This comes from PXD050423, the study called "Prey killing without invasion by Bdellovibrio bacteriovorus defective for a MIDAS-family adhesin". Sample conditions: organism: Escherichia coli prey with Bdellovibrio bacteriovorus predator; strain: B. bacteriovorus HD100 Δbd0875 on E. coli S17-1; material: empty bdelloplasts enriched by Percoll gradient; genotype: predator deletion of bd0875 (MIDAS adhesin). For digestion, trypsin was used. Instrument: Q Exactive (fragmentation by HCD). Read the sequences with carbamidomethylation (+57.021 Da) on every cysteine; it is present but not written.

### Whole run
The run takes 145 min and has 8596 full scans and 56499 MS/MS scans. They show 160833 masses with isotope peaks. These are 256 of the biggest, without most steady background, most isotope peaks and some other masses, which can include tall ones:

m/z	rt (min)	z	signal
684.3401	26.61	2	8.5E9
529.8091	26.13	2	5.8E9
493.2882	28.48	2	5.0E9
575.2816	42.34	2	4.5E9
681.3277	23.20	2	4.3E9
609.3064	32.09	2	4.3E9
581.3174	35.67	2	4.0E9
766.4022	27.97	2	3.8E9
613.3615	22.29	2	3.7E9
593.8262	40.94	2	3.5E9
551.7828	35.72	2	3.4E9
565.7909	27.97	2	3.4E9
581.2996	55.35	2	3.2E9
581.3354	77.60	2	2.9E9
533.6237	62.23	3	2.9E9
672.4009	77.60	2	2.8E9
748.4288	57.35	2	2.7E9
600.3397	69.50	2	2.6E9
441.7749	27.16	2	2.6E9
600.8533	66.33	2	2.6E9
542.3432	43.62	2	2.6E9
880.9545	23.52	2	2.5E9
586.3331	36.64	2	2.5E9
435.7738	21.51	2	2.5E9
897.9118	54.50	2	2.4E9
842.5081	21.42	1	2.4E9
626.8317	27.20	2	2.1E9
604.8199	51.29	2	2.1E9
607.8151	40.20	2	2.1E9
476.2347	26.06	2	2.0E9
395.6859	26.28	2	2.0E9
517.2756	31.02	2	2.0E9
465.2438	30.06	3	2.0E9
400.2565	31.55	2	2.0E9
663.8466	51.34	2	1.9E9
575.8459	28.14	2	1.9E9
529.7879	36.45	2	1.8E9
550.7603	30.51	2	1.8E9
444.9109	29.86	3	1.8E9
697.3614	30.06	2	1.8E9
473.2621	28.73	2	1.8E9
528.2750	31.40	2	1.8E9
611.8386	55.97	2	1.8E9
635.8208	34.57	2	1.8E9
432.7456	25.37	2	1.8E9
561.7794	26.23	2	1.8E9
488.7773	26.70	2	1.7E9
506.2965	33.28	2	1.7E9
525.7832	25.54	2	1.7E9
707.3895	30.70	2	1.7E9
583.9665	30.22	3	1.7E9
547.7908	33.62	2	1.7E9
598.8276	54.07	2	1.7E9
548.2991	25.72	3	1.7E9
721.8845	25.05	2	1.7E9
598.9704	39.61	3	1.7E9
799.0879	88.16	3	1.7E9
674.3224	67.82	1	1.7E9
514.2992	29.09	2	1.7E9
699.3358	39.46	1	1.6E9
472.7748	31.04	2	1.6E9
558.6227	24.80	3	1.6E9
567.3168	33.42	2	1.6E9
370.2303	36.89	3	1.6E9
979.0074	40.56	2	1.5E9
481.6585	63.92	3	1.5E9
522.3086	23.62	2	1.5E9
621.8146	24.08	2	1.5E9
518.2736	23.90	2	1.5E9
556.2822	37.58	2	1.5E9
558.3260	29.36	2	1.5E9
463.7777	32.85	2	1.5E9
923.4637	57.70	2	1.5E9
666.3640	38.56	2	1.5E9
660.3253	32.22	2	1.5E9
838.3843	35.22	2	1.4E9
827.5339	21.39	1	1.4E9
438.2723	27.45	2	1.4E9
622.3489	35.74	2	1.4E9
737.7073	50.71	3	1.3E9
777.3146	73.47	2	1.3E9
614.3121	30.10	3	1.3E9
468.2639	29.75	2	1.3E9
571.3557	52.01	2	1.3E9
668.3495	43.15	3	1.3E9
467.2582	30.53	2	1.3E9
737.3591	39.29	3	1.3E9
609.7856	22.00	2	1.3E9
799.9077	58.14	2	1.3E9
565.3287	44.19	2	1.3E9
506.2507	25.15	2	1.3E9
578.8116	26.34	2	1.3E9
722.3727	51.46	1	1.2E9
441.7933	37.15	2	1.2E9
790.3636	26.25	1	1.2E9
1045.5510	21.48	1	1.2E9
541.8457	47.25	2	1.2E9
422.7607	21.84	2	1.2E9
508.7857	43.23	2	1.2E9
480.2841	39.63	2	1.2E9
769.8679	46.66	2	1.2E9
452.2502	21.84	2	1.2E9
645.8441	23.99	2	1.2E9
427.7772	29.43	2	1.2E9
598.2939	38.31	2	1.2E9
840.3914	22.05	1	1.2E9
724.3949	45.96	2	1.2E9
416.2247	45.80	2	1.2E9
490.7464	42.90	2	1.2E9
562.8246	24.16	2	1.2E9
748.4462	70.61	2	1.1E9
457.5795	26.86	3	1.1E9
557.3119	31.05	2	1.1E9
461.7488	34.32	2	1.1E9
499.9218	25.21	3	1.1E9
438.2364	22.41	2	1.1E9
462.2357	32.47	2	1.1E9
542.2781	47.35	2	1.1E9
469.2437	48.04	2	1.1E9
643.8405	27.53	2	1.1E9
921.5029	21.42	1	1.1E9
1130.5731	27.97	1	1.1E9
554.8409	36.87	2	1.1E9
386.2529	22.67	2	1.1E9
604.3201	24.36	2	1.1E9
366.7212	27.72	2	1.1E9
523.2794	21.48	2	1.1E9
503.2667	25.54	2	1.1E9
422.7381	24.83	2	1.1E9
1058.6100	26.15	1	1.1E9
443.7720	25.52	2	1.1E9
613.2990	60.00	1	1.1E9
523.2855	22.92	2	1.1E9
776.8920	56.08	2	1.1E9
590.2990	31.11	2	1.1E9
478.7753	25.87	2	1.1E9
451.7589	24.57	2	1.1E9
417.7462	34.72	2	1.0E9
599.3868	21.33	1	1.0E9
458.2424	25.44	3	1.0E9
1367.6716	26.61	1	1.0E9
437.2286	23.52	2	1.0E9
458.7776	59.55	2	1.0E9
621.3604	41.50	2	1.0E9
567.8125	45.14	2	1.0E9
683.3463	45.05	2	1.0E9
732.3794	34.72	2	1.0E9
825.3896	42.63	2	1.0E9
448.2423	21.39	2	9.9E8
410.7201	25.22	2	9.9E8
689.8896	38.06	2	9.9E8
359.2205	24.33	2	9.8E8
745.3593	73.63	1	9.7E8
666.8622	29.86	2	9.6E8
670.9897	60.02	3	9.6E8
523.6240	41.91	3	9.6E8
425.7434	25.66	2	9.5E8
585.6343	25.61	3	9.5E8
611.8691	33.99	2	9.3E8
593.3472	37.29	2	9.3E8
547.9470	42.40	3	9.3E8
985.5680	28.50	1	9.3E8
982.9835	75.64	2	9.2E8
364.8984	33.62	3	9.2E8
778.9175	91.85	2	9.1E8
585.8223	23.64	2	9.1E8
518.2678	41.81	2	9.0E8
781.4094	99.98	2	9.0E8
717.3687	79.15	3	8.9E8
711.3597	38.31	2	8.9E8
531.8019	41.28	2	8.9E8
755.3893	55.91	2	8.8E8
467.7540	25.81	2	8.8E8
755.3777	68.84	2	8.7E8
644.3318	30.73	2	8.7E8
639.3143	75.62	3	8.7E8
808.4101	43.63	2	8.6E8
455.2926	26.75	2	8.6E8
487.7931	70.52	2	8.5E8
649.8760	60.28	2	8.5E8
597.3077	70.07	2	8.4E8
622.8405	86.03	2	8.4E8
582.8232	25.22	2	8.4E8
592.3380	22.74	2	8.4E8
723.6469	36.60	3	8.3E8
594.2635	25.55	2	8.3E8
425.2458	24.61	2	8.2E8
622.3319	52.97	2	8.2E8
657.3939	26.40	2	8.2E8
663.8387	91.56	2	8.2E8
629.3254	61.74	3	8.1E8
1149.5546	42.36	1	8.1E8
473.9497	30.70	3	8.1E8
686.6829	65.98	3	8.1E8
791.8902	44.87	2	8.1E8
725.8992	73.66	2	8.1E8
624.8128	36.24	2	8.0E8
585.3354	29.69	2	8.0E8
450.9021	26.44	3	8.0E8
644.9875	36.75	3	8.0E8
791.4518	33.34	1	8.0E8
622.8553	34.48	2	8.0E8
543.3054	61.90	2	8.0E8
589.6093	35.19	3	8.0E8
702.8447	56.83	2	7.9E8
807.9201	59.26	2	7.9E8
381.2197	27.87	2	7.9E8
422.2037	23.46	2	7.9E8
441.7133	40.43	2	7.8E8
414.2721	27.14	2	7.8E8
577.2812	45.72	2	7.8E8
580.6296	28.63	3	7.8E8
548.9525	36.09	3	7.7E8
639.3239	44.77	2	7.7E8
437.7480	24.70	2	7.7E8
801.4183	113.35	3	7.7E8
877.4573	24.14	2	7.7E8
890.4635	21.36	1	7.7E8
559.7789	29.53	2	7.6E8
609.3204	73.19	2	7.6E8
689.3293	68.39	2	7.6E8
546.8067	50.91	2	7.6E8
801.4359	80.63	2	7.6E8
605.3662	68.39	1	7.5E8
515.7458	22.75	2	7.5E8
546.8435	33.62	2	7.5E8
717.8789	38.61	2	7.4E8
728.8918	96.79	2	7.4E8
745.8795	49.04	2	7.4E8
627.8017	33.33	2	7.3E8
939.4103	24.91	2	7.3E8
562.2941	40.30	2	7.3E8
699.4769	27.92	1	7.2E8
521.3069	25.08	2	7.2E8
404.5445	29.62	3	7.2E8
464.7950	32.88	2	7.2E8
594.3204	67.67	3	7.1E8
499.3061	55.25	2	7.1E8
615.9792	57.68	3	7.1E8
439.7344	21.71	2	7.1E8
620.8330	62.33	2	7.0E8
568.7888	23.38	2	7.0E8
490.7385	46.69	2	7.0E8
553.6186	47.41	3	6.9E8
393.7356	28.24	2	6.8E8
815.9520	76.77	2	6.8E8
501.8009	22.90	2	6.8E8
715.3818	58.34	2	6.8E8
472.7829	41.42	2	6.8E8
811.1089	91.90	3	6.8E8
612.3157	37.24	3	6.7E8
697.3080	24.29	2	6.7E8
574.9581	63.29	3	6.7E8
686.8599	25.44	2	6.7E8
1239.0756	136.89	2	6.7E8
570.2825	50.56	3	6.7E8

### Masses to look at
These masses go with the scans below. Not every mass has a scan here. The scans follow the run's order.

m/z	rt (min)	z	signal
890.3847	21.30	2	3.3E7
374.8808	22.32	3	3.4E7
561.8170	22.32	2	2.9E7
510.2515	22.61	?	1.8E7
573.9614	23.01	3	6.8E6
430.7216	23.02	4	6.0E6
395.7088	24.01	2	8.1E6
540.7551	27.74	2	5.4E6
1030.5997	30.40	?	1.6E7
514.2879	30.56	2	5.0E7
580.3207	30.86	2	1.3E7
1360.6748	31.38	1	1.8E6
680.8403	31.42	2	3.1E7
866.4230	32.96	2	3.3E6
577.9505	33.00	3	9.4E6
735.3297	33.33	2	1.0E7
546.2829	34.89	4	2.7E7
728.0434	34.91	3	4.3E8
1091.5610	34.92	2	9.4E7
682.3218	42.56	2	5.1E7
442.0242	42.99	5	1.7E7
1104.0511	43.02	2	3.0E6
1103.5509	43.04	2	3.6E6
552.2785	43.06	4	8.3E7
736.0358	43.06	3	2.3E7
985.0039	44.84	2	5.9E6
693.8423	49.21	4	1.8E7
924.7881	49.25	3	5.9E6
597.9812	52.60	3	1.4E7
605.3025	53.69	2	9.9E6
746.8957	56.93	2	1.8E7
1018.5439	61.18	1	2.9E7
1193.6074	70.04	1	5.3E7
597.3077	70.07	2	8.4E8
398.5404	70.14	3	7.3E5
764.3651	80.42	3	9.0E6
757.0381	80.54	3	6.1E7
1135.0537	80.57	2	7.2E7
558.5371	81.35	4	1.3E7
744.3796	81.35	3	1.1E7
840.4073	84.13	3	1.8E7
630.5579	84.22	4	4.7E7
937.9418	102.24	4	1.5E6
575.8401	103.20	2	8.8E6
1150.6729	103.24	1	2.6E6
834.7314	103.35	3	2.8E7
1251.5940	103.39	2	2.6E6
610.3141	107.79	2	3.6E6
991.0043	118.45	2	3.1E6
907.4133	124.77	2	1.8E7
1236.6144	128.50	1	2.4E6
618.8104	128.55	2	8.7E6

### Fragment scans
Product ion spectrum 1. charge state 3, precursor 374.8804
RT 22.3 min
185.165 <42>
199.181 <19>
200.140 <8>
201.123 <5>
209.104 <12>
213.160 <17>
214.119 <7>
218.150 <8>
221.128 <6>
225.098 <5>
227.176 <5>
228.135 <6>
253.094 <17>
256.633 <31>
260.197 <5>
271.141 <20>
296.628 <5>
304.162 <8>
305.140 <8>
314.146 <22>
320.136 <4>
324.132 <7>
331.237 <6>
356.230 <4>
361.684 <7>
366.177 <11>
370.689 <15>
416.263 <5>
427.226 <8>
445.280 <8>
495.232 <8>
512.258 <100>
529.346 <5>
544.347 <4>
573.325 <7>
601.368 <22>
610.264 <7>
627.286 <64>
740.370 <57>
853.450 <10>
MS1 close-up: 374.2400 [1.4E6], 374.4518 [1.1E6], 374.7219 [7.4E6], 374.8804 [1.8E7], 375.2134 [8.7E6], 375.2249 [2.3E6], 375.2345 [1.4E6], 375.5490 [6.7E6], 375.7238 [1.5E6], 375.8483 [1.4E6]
Candidate: GIVLLDHAER
Reliability: 99%
Interpreted peaks:
185.165,internal-IV-CO
199.181,internal-LL-CO
209.104,internal-HA
213.160,internal-IV
225.098,internal-DH-CO
227.176,internal-LL
253.094,internal-DH
256.633,y4^2
304.162,y2
305.140,y5-H2O^2
314.146,y5^2
324.132,internal-DHA
361.684,y6-H2O^2
366.177,internal-LDH
370.689,y6^2
427.226,y7^2
495.232,y4-NH3
512.258,y4
610.264,y5-NH3
627.286,y5
740.370,y6
853.450,y7

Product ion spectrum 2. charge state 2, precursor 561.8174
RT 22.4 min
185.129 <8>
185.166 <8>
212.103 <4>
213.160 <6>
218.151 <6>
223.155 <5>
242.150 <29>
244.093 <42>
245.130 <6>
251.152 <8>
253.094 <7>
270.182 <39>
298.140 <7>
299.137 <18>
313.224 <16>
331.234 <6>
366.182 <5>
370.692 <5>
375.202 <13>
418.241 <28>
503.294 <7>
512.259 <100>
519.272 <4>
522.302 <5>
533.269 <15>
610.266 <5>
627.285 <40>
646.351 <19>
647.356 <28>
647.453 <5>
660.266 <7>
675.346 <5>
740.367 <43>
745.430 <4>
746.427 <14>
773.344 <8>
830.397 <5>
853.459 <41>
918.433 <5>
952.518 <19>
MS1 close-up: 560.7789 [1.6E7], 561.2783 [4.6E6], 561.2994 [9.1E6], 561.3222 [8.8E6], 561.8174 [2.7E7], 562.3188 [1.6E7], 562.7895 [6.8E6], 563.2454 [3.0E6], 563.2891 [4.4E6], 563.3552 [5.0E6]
Same neutral mass as scan 1, at another charge and at about the same time. Recurring here: that scan's y4, y5, y6, y6^2 and y7.
Candidate: GIVLLDHAER
Reliability: 99%
Interpreted peaks:
185.166,internal-IV-CO
213.160,internal-IV
253.094,internal-DH
270.182,b3
370.692,y6^2
375.202,y3
512.259,y4
610.266,y5-NH3
627.285,y5
740.367,y6
853.459,y7
952.518,y8

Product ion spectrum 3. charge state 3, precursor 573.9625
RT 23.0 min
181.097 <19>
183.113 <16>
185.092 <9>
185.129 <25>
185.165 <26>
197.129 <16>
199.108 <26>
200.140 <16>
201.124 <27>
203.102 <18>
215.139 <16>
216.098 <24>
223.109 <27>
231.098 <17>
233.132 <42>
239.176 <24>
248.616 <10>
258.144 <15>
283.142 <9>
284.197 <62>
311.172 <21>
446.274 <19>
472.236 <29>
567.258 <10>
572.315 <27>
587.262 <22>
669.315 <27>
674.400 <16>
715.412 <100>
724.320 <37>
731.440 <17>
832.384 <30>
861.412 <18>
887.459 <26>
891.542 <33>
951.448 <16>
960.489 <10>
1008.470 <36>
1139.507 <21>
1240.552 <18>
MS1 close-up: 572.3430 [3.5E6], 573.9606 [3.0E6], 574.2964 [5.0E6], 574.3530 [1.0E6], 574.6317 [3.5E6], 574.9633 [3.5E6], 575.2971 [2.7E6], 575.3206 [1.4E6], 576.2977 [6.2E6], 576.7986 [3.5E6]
Candidate: VALVPTMGNLHDGHMK
Reliability: 99%
Interpreted peaks:
284.197,b3
472.236,y4
587.262,y5
669.315,y12^2
724.320,y6
951.448,y8
1008.470,y9
1139.507,y10
1240.552,y11

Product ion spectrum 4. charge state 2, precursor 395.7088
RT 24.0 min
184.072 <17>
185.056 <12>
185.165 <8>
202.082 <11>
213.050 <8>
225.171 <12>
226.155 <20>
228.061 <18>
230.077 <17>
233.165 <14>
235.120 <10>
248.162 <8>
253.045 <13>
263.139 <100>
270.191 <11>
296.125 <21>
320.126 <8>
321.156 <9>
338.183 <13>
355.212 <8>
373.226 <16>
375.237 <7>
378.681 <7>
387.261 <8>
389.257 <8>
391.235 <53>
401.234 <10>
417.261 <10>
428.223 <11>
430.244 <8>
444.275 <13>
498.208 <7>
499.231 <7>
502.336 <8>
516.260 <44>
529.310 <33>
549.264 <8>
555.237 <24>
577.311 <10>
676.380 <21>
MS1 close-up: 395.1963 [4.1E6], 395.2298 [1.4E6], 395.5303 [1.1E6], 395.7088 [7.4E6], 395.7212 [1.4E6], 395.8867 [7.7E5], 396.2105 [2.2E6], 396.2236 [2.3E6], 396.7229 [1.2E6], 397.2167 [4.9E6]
Candidate: NDGIKPF
Reliability: 90%
Interpreted peaks:
202.082,a2
213.050,b2-NH3
230.077,b2
263.139,y2
373.226,y3-H2O
391.235,y3
676.380,y6

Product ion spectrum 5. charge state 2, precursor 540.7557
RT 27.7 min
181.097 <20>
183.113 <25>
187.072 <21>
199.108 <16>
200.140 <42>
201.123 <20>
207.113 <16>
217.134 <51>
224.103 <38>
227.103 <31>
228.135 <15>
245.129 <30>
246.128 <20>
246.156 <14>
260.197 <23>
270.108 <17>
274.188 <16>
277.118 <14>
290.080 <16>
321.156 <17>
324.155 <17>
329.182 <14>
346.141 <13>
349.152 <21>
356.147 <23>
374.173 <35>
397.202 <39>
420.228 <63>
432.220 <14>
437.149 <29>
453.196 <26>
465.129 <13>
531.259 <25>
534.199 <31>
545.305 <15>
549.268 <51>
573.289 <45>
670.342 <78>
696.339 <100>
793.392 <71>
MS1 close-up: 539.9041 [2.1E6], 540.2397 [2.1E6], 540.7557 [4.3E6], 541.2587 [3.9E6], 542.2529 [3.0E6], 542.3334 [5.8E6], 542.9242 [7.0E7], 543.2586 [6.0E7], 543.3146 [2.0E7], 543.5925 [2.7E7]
Candidate: EGTPFECLK
Reliability: 99%
Interpreted peaks:
187.072,b2
260.197,y2
270.108,b3-H2O
374.173,internal-PFE
397.202,y6^2
420.228,y3
437.149,internal-FEC
531.259,y4-H2O
534.199,internal-PFEC
549.268,y4
696.339,y5
793.392,y6

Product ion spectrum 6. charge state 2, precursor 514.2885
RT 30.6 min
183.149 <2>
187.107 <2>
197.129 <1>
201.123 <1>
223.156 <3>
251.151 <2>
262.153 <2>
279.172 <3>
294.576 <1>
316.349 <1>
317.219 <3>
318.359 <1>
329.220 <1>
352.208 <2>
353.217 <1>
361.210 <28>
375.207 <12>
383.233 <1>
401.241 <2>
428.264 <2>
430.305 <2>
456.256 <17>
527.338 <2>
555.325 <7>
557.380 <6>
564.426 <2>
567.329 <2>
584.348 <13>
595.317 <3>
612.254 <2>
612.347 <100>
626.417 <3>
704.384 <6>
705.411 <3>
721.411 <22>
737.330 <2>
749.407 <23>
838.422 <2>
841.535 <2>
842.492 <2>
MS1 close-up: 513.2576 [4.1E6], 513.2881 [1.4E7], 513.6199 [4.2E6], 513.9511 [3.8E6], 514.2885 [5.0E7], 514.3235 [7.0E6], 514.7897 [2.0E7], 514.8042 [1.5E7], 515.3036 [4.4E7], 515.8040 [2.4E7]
Candidate: RGIEVGHIF
Reliability: 90%
Interpreted peaks:
223.156,internal-HI-CO
251.151,internal-HI
279.172,y2
375.207,b7^2
428.264,a4
456.256,b4
555.325,b5
584.348,a6
595.317,b6-NH3
612.347,b6
721.411,a7
749.407,b7

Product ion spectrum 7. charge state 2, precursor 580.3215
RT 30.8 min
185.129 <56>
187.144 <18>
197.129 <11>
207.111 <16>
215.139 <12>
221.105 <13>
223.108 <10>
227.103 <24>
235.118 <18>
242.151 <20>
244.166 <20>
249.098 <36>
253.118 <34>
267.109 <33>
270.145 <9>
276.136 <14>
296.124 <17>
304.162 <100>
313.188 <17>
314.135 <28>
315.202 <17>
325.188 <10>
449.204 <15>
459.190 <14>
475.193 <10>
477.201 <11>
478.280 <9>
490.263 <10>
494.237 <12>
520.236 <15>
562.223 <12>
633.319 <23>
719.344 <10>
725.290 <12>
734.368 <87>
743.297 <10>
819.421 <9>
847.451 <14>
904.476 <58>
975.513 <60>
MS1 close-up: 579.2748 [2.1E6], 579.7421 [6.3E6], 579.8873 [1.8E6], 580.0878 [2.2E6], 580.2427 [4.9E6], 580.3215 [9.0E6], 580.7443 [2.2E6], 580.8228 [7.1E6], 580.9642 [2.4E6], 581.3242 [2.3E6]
Candidate: ALAGITITDER
Reliability: 99%
Interpreted peaks:
185.129,b2
187.144,internal-IT-CO
197.129,internal-IT-H2O
215.139,internal-IT
242.151,internal-LAG
304.162,y2
313.188,b4
520.236,y4
633.319,y5
734.368,y6
847.451,y7
904.476,y8
975.513,y9

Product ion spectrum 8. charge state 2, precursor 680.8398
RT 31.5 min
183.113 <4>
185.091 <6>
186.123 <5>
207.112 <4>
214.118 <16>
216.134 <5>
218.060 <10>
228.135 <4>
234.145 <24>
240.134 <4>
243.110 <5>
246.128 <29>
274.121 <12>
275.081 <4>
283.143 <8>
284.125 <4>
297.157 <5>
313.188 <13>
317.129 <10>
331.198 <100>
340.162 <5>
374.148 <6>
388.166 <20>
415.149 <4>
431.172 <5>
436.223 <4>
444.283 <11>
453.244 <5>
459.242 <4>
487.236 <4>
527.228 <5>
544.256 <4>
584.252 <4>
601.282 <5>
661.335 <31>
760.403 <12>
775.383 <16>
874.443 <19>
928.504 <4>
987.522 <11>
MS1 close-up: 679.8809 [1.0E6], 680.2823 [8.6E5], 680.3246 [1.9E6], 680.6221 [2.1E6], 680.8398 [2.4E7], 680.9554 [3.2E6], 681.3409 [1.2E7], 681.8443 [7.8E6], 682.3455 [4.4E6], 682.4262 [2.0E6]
Candidate: GGVCLNVGCIPSK
Reliability: 99%
Interpreted peaks:
185.091,internal-PS
186.123,a3
214.118,b3
216.134,y2-H2O
218.060,internal-GC
228.135,internal-LN
234.145,y2
246.128,internal-CL-CO
274.121,internal-CL
313.188,y3-H2O
317.129,internal-GVC
331.198,y3
374.148,b4
388.166,internal-CLN
431.172,internal-NVGC
444.283,y4
459.242,a5
487.236,b5
584.252,b6-NH3
601.282,b6
661.335,y6
760.403,y7
874.443,y8
987.522,y9

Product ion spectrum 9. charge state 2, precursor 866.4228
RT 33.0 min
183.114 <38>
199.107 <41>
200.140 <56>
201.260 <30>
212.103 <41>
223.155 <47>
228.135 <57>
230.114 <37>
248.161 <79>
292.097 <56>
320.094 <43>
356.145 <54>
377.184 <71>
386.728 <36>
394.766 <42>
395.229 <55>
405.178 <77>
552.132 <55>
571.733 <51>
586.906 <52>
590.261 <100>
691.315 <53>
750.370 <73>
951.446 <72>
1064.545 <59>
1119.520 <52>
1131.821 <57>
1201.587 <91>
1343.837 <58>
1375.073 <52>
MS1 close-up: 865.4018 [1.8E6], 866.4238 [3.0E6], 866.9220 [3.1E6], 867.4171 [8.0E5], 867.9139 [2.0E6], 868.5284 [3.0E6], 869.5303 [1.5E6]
Candidate: GVSTWHLNSPEEFTK
Reliability: 90%
Interpreted peaks:
248.161,y2
356.145,internal-PEE
395.229,y3
750.370,y6
951.446,y8
1201.587,y10

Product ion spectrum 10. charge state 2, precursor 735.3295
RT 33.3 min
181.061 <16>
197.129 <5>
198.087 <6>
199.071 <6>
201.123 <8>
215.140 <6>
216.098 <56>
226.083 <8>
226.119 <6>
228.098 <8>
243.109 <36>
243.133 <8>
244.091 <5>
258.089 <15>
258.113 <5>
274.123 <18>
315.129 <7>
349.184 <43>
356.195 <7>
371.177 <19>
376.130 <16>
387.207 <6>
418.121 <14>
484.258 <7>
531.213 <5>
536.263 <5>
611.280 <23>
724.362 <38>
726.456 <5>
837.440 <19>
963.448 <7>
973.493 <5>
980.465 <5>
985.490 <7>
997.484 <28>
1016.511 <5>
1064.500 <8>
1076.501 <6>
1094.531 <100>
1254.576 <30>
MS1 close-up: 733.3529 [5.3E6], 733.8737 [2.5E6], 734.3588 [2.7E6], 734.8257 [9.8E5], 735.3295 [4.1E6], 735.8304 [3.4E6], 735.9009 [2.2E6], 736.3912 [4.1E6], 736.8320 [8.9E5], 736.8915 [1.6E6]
Candidate: SQCPCIIFDSSR
Reliability: 99%
Interpreted peaks:
198.087,b2-H2O
199.071,b2-NH3
216.098,b2
258.089,internal-CP
274.123,internal-CI
349.184,y3
371.177,internal-PCI
376.130,b3
387.207,internal-CII
418.121,internal-CPC
484.258,internal-PCII
611.280,y5
724.362,y6
837.440,y7
980.465,y8-NH3
997.484,y8
1094.531,y9
1254.576,y10

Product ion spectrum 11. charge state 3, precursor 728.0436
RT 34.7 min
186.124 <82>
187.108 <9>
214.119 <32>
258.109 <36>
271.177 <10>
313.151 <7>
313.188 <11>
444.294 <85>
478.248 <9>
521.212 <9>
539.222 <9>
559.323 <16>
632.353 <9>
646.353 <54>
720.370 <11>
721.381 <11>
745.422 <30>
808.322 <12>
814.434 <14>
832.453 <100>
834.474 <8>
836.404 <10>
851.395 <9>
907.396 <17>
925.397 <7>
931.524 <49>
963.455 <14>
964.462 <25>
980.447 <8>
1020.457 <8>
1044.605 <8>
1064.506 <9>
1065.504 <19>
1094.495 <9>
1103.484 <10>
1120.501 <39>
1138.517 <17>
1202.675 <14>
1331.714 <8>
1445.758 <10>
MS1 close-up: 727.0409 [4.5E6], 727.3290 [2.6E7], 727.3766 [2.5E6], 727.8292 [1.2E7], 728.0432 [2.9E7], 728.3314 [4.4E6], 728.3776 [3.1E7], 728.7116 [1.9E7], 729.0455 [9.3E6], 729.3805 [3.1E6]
Candidate: NVVSEAHNEGTIVSVSDGVIR
Reliability: 99%
Interpreted peaks:
186.124,a2
187.108,internal-VS
214.119,b2
271.177,y2-NH3
313.188,b3
444.294,y4
559.323,y5
646.353,y6
745.422,y7
814.434,y8-H2O
832.453,y8
851.395,b8
931.524,y9
980.447,b9
1044.605,y10
1120.501,b11-H2O
1138.517,b11
1202.675,y12
1331.714,y13
1445.758,y14

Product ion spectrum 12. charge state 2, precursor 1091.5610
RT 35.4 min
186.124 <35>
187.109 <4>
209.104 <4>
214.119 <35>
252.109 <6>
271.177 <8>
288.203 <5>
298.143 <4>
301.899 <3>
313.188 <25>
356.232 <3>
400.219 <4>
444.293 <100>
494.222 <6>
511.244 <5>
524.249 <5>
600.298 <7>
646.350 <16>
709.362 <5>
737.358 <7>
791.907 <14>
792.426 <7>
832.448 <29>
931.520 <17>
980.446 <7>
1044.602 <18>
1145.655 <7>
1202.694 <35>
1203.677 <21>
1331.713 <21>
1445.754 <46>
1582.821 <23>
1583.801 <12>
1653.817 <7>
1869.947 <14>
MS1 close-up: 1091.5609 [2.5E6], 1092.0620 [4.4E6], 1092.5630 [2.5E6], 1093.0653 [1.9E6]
The same neutral mass as scan 11, in a different charge state. Shared peaks include scan 11's b9, y4, y6, y8, y9, y10, y13 and y14.
Candidate: NVVSEAHNEGTIVSVSDGVIR
Reliability: 99%
Interpreted peaks:
186.124,a2
187.109,internal-VS
209.104,internal-AH
214.119,b2
252.109,internal-HN
271.177,y2-NH3
288.203,y2
313.188,b3
400.219,b4
444.293,y4
511.244,b5-H2O
600.298,b6
646.350,y6
709.362,a7
737.358,b7
791.907,y15^2
832.448,y8
931.520,y9
980.446,b9
1044.602,y10
1145.655,y11
1331.713,y13
1445.754,y14
1582.821,y15
1869.947,y18

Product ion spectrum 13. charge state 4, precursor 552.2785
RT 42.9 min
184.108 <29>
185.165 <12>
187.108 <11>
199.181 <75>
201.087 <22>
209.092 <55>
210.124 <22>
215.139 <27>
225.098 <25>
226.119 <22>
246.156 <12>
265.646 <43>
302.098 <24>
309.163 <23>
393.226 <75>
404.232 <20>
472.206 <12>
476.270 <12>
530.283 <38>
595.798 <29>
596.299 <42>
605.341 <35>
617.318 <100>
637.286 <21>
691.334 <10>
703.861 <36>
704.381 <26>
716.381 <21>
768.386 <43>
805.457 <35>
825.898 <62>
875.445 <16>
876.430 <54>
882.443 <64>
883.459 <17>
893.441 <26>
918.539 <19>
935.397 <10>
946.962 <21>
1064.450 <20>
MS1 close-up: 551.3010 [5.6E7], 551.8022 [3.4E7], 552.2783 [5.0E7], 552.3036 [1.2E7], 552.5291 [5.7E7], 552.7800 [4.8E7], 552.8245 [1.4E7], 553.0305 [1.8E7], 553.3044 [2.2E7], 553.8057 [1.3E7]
Candidate: NKAELDEYREELVSHFAR
Reliability: 99%
Interpreted peaks:
187.108,internal-VS
201.087,internal-AE
225.098,internal-SH
226.119,b2-NH3
246.156,y2
265.646,y4^2
309.163,y5^2
393.226,y3
530.283,y4
617.318,y5
703.861,y11^2
716.381,y6
768.386,y12^2
825.898,y13^2
882.443,y14^2
946.962,y15^2

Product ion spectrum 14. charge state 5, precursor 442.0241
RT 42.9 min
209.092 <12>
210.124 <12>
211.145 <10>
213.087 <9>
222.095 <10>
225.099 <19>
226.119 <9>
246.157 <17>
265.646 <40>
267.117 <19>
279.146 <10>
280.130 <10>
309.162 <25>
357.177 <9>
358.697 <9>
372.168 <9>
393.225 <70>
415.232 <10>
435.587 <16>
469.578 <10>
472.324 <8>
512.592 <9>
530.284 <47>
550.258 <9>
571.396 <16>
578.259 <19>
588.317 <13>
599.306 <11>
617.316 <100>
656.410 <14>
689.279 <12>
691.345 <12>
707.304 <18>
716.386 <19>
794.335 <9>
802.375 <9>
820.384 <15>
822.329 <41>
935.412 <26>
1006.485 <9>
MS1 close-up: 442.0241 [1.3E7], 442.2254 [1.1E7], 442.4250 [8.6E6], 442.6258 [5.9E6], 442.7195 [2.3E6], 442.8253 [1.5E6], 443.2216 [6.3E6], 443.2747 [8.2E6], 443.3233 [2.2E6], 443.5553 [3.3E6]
Same neutral mass as scan 13, at another charge and at about the same time. Shared peaks include that scan's y2, y3, y4, y4^2, y5, y5^2 and y6.
Candidate: NKAELDEYREELVSHFAR
Reliability: 90%
Interpreted peaks:
225.099,internal-SH
226.119,b2-NH3
246.157,y2
265.646,y4^2
309.162,y5^2
358.697,y6^2
372.168,internal-SHF
393.225,y3
469.578,y11^3
512.592,y12^3
530.284,y4
578.259,internal-EYRE
599.306,y5-H2O
617.316,y5
716.386,y6

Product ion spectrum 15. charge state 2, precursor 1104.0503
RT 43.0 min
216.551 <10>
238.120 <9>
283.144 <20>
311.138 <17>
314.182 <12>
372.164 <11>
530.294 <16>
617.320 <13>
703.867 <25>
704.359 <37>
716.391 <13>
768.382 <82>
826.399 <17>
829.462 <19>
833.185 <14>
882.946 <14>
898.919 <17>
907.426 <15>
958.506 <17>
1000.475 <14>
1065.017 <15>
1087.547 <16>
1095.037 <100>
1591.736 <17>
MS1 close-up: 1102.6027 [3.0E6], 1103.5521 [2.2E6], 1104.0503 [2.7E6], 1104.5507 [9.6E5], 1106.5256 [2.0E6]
Candidate: NKAELDEYREELVSHFAR isolated at M+1
Reliability: 99%
Interpreted peaks:
314.182,b3
372.164,internal-SHF
617.320,y5
703.867,y11^2
716.391,y6
768.382,y12^2
829.462,y7
898.919,b15-NH3^2
907.426,b15^2
958.506,y8
1087.547,y9
1095.037,precursor-NH3^2

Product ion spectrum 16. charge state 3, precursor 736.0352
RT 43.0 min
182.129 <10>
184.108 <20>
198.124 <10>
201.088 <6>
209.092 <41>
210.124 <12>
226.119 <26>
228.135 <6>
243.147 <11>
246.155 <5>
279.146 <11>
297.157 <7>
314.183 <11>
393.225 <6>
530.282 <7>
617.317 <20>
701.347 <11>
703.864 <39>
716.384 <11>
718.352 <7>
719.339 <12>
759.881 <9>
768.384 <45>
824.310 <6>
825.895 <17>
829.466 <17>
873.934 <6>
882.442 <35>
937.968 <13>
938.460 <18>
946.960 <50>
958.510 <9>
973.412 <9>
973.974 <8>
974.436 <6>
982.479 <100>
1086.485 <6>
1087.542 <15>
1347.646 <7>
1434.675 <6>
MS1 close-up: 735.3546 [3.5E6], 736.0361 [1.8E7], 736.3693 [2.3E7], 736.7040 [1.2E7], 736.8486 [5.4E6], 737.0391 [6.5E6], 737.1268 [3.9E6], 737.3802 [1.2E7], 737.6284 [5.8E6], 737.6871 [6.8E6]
Same neutral mass as scan 14, at another charge and at about the same time. Shared peaks include scan 14's y2, y3, y4, y5 and y6.
Candidate: NKAELDEYREELVSHFAR
Reliability: 99%
Interpreted peaks:
201.088,internal-AE
226.119,b2-NH3
243.147,b2
246.155,y2
297.157,b3-NH3
314.183,b3
393.225,y3
530.282,y4
617.317,y5
703.864,y11^2
716.384,y6
759.881,y12-NH3^2
768.384,y12^2
825.895,y13^2
829.466,y7
873.934,y14-NH3^2
882.442,y14^2
937.968,y15-H2O^2
938.460,y15-NH3^2
946.960,y15^2
958.510,y8
973.974,y16-NH3^2
982.479,y16^2
1087.542,y9

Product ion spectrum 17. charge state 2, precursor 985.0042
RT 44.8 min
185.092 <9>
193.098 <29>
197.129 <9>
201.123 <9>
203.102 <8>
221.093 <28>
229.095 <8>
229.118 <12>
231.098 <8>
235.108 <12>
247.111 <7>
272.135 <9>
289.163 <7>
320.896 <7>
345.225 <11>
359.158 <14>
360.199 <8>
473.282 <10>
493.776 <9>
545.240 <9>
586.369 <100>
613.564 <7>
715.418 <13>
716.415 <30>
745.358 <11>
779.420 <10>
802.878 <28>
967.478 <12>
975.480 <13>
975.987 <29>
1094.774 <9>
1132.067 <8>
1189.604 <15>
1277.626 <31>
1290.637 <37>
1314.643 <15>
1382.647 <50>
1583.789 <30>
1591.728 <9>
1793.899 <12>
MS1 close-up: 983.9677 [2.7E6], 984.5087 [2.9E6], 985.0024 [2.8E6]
Candidate: GYLNNVTGYREDLLANR isolated at M+1
Reliability: 90%
Interpreted peaks:
193.098,a2
201.123,internal-VT
221.093,b2
229.095,internal-NN
229.118,internal-DL
272.135,y2-NH3
289.163,y2
360.199,y3
473.282,y4
493.776,y8^2
545.240,b5-NH3
586.369,y5
745.358,b7-NH3
975.480,precursor-H2O^2
975.987,precursor-NH3^2
1189.604,y10-NH3
1290.637,y11-NH3
1382.647,b12
1793.899,b16

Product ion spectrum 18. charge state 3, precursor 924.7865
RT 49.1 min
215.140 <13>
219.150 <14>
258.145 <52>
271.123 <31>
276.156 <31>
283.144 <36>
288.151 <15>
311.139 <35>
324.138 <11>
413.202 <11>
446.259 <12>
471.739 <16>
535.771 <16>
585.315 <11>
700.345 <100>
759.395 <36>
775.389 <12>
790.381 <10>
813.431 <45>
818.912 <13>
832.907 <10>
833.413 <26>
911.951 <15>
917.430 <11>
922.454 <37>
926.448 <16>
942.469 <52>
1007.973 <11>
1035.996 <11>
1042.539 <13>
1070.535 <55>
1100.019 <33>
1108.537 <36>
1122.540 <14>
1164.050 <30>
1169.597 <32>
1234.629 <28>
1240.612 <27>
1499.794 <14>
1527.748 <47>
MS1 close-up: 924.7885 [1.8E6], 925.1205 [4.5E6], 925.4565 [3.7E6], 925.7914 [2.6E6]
Candidate: MRPSLDIEQVATGEHWYGQQAVEK
Reliability: 99%
Interpreted peaks:
258.145,y2-H2O
271.123,b2-NH3
276.156,y2
288.151,b2
413.202,internal-PSLD
446.259,y4
471.739,b8^2
535.771,b9^2
585.315,b5
700.345,b6
759.395,y7
813.431,b7
832.907,b15^2
917.430,b16-NH3^2
922.454,y8
942.469,b8
1035.996,b18^2
1042.539,a9
1070.535,b9
1100.019,b19^2
1108.537,y9
1164.050,b20^2
1169.597,b10
1240.612,b11
1527.748,b14

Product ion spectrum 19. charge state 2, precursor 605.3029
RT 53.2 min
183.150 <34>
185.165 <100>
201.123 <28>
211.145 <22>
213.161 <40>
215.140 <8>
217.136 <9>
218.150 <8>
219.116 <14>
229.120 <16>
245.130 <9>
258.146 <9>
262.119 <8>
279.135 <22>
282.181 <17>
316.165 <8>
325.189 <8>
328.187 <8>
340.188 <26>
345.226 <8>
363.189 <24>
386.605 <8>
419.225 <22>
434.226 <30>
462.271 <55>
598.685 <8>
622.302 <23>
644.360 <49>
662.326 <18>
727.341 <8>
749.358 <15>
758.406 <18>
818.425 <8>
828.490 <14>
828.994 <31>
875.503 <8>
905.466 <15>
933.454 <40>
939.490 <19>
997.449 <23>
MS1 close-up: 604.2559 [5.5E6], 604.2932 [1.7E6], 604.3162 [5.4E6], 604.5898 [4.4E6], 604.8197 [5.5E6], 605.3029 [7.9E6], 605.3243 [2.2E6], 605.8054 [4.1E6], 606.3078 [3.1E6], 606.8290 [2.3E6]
Candidate: VIDLM(ox)CPFAK
Reliability: 99%
Interpreted peaks:
185.165,a2
201.123,y2-NH3
213.161,b2
218.150,y2
316.165,internal-PFA
328.187,b3
462.271,y4
622.302,y5
818.425,y7-CH4SO
933.454,y8-CH4SO
997.449,y8

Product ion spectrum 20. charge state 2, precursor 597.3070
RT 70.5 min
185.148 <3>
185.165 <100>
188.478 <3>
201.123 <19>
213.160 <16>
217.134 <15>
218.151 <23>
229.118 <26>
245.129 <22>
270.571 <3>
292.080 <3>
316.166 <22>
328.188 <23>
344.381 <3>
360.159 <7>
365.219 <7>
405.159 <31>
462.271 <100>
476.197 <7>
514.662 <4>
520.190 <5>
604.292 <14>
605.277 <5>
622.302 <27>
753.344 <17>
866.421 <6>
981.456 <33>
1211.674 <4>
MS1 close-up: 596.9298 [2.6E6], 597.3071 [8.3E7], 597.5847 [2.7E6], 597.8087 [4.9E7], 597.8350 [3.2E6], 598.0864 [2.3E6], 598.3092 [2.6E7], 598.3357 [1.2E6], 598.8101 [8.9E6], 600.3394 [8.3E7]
Compared with scan 19, this peptide measures about 15.99 Da lighter. Shared peaks include that scan's b2, b3, y2, y4 and y5. Moved by the same mass: that scan's y8 to 981.456.
Candidate: VIDLMCPFAK
Reliability: 99%
Interpreted peaks:
185.165,a2
201.123,y2-NH3
213.160,b2
217.134,internal-PF-CO
218.151,y2
229.118,internal-ID
245.129,internal-PF
292.080,internal-MC
316.166,internal-PFA
328.188,b3
360.159,internal-DLM
365.219,y3
405.159,internal-CPF
462.271,y4
476.197,internal-CPFA
520.190,internal-DLMC
605.277,y5-NH3
622.302,y5
753.344,y6
866.421,y7
981.456,y8

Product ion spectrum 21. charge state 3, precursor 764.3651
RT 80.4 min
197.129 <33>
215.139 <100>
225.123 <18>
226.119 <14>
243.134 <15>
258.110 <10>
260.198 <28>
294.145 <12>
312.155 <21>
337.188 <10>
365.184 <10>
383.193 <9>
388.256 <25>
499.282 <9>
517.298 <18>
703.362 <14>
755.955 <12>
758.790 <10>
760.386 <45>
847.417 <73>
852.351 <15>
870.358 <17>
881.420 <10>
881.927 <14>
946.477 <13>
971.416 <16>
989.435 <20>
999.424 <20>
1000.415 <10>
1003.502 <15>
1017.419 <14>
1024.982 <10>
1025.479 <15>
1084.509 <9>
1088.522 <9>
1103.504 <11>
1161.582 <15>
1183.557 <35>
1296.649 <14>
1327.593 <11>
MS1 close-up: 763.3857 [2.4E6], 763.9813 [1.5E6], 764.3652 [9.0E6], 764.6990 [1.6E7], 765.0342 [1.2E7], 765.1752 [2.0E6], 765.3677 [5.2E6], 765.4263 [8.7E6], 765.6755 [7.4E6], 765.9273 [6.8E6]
Candidate: ELSAEGFNFIGTGVSGGEEGALK, carrying a sodium ion in place of a proton (+21.982 Da) at an undetermined site
Reliability: 90%
Interpreted peaks:
215.139,a2
225.123,b2-H2O
243.134,b2
258.110,internal-EGA
260.198,y2
312.155,b3-H2O
383.193,b4-H2O
388.256,y4
499.282,y5-H2O
517.298,y5
703.362,y7
760.386,y8
847.417,y9
852.351,b8-H2O
870.358,b8
946.477,y10
989.435,a9
999.424,b9-H2O
1000.415,b9-NH3
1003.502,y11
1017.419,b9
1024.982,y21^2
1025.479,y21^2 13C
1161.582,y13
1327.593,b13-H2O

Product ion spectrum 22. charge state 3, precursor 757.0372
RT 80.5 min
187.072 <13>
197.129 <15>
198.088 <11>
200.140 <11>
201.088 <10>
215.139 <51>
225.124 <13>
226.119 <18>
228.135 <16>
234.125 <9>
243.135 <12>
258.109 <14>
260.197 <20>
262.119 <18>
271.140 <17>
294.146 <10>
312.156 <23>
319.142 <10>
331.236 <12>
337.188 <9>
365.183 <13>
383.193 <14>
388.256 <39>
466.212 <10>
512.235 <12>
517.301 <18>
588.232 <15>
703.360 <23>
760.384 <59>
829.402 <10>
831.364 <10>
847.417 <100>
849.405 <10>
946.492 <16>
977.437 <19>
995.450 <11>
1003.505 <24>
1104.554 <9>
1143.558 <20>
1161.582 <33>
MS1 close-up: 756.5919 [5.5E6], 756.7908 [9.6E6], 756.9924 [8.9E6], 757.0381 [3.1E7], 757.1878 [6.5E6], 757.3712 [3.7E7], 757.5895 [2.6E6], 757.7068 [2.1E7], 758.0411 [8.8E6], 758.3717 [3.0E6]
Relative to scan 21, this peptide measures about 21.98 Da lighter. Shared peaks include scan 21's y4, y5, y7, y8, y9, y10, y11 and y13. Moved by the same mass: scan 21's b9 to 995.450.
Candidate: ELSAEGFNFIGTGVSGGEEGALK
Reliability: 99%
Interpreted peaks:
187.072,internal-EG
201.088,internal-AE
215.139,a2
225.124,b2-H2O
234.125,internal-FN-CO
243.135,b2
258.109,internal-AEG
260.197,y2
262.119,internal-FN
312.156,b3-H2O
319.142,internal-GFN
331.236,y3
383.193,b4-H2O
388.256,y4
466.212,internal-GFNF
512.235,b5-H2O
517.301,y5
703.360,y7
760.384,y8
829.402,y9-H2O
831.364,b8-NH3
847.417,y9
946.492,y10
977.437,b9-H2O
995.450,b9
1003.505,y11
1104.554,y12
1143.558,y13-H2O
1161.582,y13

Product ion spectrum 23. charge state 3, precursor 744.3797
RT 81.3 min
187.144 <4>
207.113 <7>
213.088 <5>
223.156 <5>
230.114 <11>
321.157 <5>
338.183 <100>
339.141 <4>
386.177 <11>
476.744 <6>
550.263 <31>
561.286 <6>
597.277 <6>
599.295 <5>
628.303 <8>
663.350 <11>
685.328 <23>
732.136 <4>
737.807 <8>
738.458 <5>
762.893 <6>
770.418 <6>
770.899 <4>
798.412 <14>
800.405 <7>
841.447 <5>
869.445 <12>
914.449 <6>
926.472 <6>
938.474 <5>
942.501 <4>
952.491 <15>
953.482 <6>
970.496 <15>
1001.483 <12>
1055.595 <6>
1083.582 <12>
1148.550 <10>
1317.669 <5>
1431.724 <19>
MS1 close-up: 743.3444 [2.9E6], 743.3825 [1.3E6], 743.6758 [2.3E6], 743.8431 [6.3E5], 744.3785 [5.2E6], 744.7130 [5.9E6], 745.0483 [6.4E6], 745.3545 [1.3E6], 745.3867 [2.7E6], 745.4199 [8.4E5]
Candidate: RNDIEGLATLFSNHIPDYR
Reliability: 99%
Interpreted peaks:
213.088,internal-PD
321.157,y2-NH3
338.183,y2
339.141,internal-SNH
386.177,b3
476.744,b9-H2O^2
550.263,y4
628.303,b5
663.350,y5
685.328,b6
770.418,a7
798.412,b7
800.405,y6
869.445,b8
914.449,y7
938.474,b17-H2O^2
942.501,a9
952.491,b9-H2O
970.496,b9
1001.483,y8
1083.582,b10
1148.550,y9
1431.724,b13

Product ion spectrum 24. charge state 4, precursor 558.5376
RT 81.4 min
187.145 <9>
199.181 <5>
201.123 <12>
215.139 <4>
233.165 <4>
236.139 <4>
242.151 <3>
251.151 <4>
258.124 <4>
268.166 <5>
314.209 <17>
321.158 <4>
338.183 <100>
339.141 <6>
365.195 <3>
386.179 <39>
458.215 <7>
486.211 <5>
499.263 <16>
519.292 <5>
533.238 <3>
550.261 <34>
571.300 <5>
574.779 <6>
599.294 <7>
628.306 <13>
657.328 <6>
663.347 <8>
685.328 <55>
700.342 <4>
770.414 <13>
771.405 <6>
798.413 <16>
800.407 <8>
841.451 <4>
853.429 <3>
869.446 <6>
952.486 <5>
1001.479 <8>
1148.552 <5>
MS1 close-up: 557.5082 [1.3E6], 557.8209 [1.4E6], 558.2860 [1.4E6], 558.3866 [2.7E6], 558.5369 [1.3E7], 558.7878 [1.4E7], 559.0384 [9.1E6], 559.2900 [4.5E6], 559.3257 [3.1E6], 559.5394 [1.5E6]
The same neutral mass as scan 23, in a different charge state and at about the same time. The peaks in common include that scan's b7, b8, y2, y4, y5, y6, y8 and y9.
Candidate: RNDIEGLATLFSNHIPDYR
Reliability: 99%
Interpreted peaks:
187.145,internal-TL-CO
215.139,internal-TL
242.151,internal-GLA
251.151,internal-HI
321.158,y2-NH3
338.183,y2
339.141,internal-SNH
365.195,internal-NHI
386.179,b3
486.211,internal-FSNH
499.263,b4
533.238,y4-NH3
550.261,y4
574.779,y9^2
628.306,b5
663.347,y5
685.328,b6
770.414,a7
798.413,b7
800.407,y6
841.451,a8
869.446,b8
952.486,b9-H2O
1001.479,y8
1148.552,y9

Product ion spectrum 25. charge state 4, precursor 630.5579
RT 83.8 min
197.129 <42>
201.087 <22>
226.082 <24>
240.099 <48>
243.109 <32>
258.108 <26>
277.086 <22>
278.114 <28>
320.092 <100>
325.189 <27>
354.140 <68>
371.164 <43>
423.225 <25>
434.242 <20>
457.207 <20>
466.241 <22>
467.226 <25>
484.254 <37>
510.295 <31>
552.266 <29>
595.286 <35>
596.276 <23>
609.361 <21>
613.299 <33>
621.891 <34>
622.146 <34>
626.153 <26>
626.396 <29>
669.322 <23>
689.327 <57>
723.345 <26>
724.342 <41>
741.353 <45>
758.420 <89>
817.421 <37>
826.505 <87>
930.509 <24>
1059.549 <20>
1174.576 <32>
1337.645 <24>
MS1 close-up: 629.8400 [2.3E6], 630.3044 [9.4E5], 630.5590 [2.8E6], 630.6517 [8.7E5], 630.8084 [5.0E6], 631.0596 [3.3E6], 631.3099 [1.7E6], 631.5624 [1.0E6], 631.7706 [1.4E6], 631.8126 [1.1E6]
Candidate: QNQLEQLAEQYDELKHEFEK
Reliability: 99%
Interpreted peaks:
201.087,internal-AE
226.082,b2-NH3
240.099,internal-EQ-H2O
243.109,b2
258.108,internal-EQ
354.140,b3-NH3
371.164,b3
423.225,y3
466.241,b4-H2O
467.226,b4-NH3
484.254,b4
552.266,y4
595.286,b5-H2O
596.276,b5-NH3
613.299,b5
669.322,y10^2
689.327,y5
723.345,b6-H2O
724.342,y11-H2O^2
741.353,b6
817.421,y6
930.509,y7
1059.549,y8
1174.576,y9
1337.645,y10

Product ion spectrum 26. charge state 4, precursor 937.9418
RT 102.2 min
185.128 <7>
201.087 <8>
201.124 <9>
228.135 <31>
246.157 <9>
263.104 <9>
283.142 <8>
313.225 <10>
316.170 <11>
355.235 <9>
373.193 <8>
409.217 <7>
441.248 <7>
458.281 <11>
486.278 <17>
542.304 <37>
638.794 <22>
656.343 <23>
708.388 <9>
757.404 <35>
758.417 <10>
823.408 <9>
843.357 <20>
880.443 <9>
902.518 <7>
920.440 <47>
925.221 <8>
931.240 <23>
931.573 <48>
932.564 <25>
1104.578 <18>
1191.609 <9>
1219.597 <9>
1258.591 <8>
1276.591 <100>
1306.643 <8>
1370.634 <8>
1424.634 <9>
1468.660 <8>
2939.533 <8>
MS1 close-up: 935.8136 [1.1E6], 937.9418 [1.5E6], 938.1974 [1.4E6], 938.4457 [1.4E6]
Candidate: FDVSVEAELGQLGGQEDDVQVNEADALYTNPAQAR
Reliability: 60%
Interpreted peaks:
228.135,internal-LGG
246.157,y2
263.104,b2
283.142,internal-NPA
441.248,internal-VQVN
542.304,y5
656.343,y6
757.404,y7
920.440,y8
1104.578,y10
1219.597,y11

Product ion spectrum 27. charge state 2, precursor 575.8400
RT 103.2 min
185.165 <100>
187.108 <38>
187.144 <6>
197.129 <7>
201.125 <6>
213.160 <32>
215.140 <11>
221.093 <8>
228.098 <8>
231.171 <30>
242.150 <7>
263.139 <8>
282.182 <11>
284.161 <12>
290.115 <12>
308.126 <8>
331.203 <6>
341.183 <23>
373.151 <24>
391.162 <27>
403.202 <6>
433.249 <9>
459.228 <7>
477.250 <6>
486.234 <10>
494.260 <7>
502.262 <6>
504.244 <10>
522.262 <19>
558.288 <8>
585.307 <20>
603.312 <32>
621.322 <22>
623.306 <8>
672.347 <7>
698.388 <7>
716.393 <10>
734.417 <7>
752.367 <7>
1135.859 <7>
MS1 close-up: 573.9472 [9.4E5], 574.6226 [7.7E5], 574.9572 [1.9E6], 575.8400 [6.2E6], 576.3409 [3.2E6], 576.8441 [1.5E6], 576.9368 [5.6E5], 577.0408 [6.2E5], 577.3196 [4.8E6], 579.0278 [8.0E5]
Candidate: LVYGSTLVSVL
Reliability: 99%
Interpreted peaks:
185.165,a2
187.108,internal-VS
187.144,internal-TL-CO
197.129,internal-TL-H2O
213.160,b2
215.140,internal-TL
221.093,internal-YG
231.171,y2
263.139,internal-VY
290.115,internal-YGS-H2O
308.126,internal-YGS
433.249,b4
502.262,b5-H2O
603.312,b6-H2O
621.322,b6
716.393,b7-H2O
734.417,b7

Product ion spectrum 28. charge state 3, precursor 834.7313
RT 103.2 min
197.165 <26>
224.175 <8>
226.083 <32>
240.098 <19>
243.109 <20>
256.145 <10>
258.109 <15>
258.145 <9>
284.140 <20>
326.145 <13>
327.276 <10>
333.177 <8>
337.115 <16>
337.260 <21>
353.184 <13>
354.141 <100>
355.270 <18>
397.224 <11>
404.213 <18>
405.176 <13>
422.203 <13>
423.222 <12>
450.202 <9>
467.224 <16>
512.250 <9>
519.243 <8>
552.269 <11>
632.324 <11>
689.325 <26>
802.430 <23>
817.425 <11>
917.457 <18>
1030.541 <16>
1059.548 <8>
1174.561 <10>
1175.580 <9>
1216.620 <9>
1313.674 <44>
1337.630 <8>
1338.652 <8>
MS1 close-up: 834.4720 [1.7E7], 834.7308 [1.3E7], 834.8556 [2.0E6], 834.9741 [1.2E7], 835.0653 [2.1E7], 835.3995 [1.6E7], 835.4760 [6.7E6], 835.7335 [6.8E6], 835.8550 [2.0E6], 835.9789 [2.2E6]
Against scan 25, this peptide measures about 17.03 Da lighter. Shared peaks include that scan's y3, y4, y5, y6, y8, y9 and y10. Shifted by that mass: that scan's b2 to 226.083, b3 to 354.141, b4 to 467.224.
Candidate: (pyro)-QNQLEQLAEQYDELKHEFEK
Reliability: 99%
Interpreted peaks:
226.083,b2
240.098,internal-EQ-H2O
243.109,internal-NQ
258.109,internal-EQ
258.145,y2-H2O
326.145,a3
337.115,b3-NH3
354.141,b3
423.222,y3
450.202,b4-NH3
467.224,b4
552.269,y4
689.325,y5
817.425,y6
1059.548,y8
1174.561,y9
1337.630,y10

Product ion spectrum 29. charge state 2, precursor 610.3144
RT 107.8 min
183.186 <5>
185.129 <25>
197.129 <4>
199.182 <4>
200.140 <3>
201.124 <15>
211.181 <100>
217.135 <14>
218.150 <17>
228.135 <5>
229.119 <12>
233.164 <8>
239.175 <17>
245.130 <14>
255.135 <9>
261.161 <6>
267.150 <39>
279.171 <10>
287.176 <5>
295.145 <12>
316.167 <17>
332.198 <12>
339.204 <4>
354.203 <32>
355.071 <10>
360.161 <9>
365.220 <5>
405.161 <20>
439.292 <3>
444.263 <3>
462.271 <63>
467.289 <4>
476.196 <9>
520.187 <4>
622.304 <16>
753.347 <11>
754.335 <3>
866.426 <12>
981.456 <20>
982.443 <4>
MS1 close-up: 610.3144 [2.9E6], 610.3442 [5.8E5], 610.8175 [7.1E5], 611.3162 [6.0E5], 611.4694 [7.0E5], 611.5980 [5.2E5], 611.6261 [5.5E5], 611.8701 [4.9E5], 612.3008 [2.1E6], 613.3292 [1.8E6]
Compared with scan 20, the neutral mass is about 26.01 Da heavier. Recurring here: that scan's y2, y3, y4, y5, y6, y7 and y8. Moved by the same mass: that scan's b2 to 239.175, b3 to 354.203.
Candidate: (+26)-VIDLMCPFAK
Reliability: 90%
Interpreted peaks:
200.140,y2-H2O
201.124,y2-NH3
211.181,a2
217.135,internal-PF-CO
218.150,y2
229.119,internal-ID
239.175,b2
245.130,internal-PF
316.167,internal-PFA
354.203,b3
360.161,internal-DLM
365.220,y3
405.161,internal-LMC
439.292,a4
444.263,y4-H2O
462.271,y4
467.289,b4
476.196,internal-CPFA
520.187,internal-DLMC
622.304,y5
753.347,y6
866.426,y7
981.456,y8

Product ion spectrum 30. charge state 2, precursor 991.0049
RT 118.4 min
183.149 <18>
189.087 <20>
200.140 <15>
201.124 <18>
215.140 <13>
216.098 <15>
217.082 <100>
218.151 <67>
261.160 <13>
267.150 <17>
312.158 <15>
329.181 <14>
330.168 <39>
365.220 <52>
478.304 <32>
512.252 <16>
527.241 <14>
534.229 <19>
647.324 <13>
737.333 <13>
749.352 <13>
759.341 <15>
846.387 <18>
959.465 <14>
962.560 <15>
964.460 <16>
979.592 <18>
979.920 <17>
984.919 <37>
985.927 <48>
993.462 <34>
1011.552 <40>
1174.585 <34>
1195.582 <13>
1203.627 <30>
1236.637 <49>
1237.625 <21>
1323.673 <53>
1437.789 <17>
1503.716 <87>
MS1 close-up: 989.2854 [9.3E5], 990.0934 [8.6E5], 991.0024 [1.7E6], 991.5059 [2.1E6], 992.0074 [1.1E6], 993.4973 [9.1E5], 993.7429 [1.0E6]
Candidate: SELSQLSPQPLWDIFAK with a sodium ion in place of a proton (+21.982 Da) (unlocalised)
Reliability: 40%
Interpreted peaks:
189.087,a2
200.140,y2-H2O
201.124,y2-NH3
216.098,internal-SQ
217.082,b2
218.151,y2
261.160,internal-IF
312.158,b3-H2O
329.181,internal-LSQ
330.168,b3
365.220,y3
478.304,y4
759.341,internal-PQPLWD(na)
1236.637,y10
1323.673,y11
1503.716,b13

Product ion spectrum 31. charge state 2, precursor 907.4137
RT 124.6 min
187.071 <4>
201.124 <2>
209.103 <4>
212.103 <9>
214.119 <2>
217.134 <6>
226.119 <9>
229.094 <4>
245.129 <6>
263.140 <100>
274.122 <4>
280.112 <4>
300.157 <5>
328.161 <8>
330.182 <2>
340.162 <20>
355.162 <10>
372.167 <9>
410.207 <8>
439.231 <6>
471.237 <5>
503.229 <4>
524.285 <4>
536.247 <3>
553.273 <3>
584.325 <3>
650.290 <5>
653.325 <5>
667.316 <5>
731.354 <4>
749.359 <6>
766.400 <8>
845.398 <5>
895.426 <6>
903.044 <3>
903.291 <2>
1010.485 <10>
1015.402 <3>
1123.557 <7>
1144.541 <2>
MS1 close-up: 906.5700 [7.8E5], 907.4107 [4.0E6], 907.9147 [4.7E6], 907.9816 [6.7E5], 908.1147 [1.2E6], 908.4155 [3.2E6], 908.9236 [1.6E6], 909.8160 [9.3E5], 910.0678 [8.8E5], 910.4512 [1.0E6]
Candidate: SDYPNQVNNVLCFPF
Reliability: 60%
Interpreted peaks:
245.129,y2-H2O
263.140,y2
328.161,internal-VNN
340.162,internal-PNQ
410.207,y3
439.231,internal-PNQV
503.229,internal-YPNQ
553.273,internal-PNQVN
667.316,internal-PNQVNN
1010.485,y8
1015.402,b9-NH3

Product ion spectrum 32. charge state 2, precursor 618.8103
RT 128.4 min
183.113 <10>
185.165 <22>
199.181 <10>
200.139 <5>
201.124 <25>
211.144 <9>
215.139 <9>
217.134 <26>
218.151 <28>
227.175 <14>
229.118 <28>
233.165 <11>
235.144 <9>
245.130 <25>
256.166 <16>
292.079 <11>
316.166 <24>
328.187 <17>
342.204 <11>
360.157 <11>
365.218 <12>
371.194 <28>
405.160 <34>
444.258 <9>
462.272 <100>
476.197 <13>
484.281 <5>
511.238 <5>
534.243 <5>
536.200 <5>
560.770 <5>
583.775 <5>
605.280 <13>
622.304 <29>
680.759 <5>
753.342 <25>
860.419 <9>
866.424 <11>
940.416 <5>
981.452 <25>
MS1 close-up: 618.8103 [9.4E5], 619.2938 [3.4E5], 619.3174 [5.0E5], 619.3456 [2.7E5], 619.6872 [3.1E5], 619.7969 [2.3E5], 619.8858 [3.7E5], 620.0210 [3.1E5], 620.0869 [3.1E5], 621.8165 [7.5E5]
Relative to scan 20, the neutral mass is about 43.01 Da heavier. The peaks in common include that scan's y2, y3, y4, y5, y6, y7 and y8. Moved by the same mass: scan 20's b2 to 256.166, b3 to 371.194.
Candidate: (carb)-VIDLMCPFAK
Reliability: 85%
Interpreted peaks:
200.139,y2-H2O
201.124,y2-NH3
217.134,internal-PF-CO
218.151,y2
229.118,internal-ID
245.130,internal-PF
256.166,b2
292.079,internal-MC
316.166,internal-PFA
342.204,internal-IDL
360.157,internal-DLM
365.218,y3
371.194,b3
405.160,internal-LMC
444.258,y4-H2O
462.272,y4
476.197,internal-CPFA
484.281,b4
536.200,internal-MCPF
605.280,y5-NH3
622.304,y5
753.342,y6
866.424,y7
981.452,y8

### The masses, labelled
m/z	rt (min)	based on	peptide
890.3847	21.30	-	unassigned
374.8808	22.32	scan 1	GIVLLDHAER
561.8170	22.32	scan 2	GIVLLDHAER
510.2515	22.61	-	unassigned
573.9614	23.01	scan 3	VALVPTMGNLHDGHMK
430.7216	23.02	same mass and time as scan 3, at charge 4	VALVPTMGNLHDGHMK
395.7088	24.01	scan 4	NDGIKPF
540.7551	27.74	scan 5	EGTPFECLK
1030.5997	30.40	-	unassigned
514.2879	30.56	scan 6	RGIEVGHIF
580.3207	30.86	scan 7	ALAGITITDER
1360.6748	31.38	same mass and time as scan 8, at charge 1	GGVCLNVGCIPSK
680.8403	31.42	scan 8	GGVCLNVGCIPSK
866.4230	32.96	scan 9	GVSTWHLNSPEEFTK
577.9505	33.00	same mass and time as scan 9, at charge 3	GVSTWHLNSPEEFTK
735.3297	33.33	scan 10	SQCPCIIFDSSR
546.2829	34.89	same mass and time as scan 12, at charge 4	NVVSEAHNEGTIVSVSDGVIR
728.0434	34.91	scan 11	NVVSEAHNEGTIVSVSDGVIR
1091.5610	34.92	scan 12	NVVSEAHNEGTIVSVSDGVIR
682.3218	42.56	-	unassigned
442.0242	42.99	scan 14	NKAELDEYREELVSHFAR
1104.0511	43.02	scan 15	NKAELDEYREELVSHFAR isolated at M+1
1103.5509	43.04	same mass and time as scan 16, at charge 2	NKAELDEYREELVSHFAR
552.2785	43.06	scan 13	NKAELDEYREELVSHFAR
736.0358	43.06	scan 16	NKAELDEYREELVSHFAR
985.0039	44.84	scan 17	GYLNNVTGYREDLLANR isolated at M+1
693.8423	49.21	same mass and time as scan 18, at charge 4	MRPSLDIEQVATGEHWYGQQAVEK
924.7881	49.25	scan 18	MRPSLDIEQVATGEHWYGQQAVEK
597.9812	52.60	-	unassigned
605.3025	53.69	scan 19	VIDLM(ox)CPFAK
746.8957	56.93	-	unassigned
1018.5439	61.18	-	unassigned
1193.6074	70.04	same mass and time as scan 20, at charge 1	VIDLMCPFAK
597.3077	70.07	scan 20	VIDLMCPFAK
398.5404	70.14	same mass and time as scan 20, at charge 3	VIDLMCPFAK
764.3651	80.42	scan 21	ELSAEGFNFIGTGVSGGEEGALK with a sodium ion in place of a proton (+21.982 Da) (unlocalised)
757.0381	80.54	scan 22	ELSAEGFNFIGTGVSGGEEGALK
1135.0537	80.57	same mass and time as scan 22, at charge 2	ELSAEGFNFIGTGVSGGEEGALK
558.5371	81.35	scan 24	RNDIEGLATLFSNHIPDYR
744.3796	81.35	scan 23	RNDIEGLATLFSNHIPDYR
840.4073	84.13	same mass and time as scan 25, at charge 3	QNQLEQLAEQYDELKHEFEK
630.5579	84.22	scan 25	QNQLEQLAEQYDELKHEFEK
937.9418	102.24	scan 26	FDVSVEAELGQLGGQEDDVQVNEADALYTNPAQAR (uncertain)
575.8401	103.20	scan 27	LVYGSTLVSVL
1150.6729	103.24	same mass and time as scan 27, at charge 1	LVYGSTLVSVL
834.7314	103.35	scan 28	(pyro)-QNQLEQLAEQYDELKHEFEK
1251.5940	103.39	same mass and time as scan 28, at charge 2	(pyro)-QNQLEQLAEQYDELKHEFEK
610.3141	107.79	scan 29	(+26)-VIDLMCPFAK
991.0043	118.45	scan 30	SELSQLSPQPLWDIFAK, carrying a sodium ion in place of a proton (+21.982 Da) at an undetermined site (only a guess)
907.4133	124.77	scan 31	SDYPNQVNNVLCFPF (uncertain)
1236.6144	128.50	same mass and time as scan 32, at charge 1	(carb)-VIDLMCPFAK
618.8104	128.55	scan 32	(carb)-VIDLMCPFAK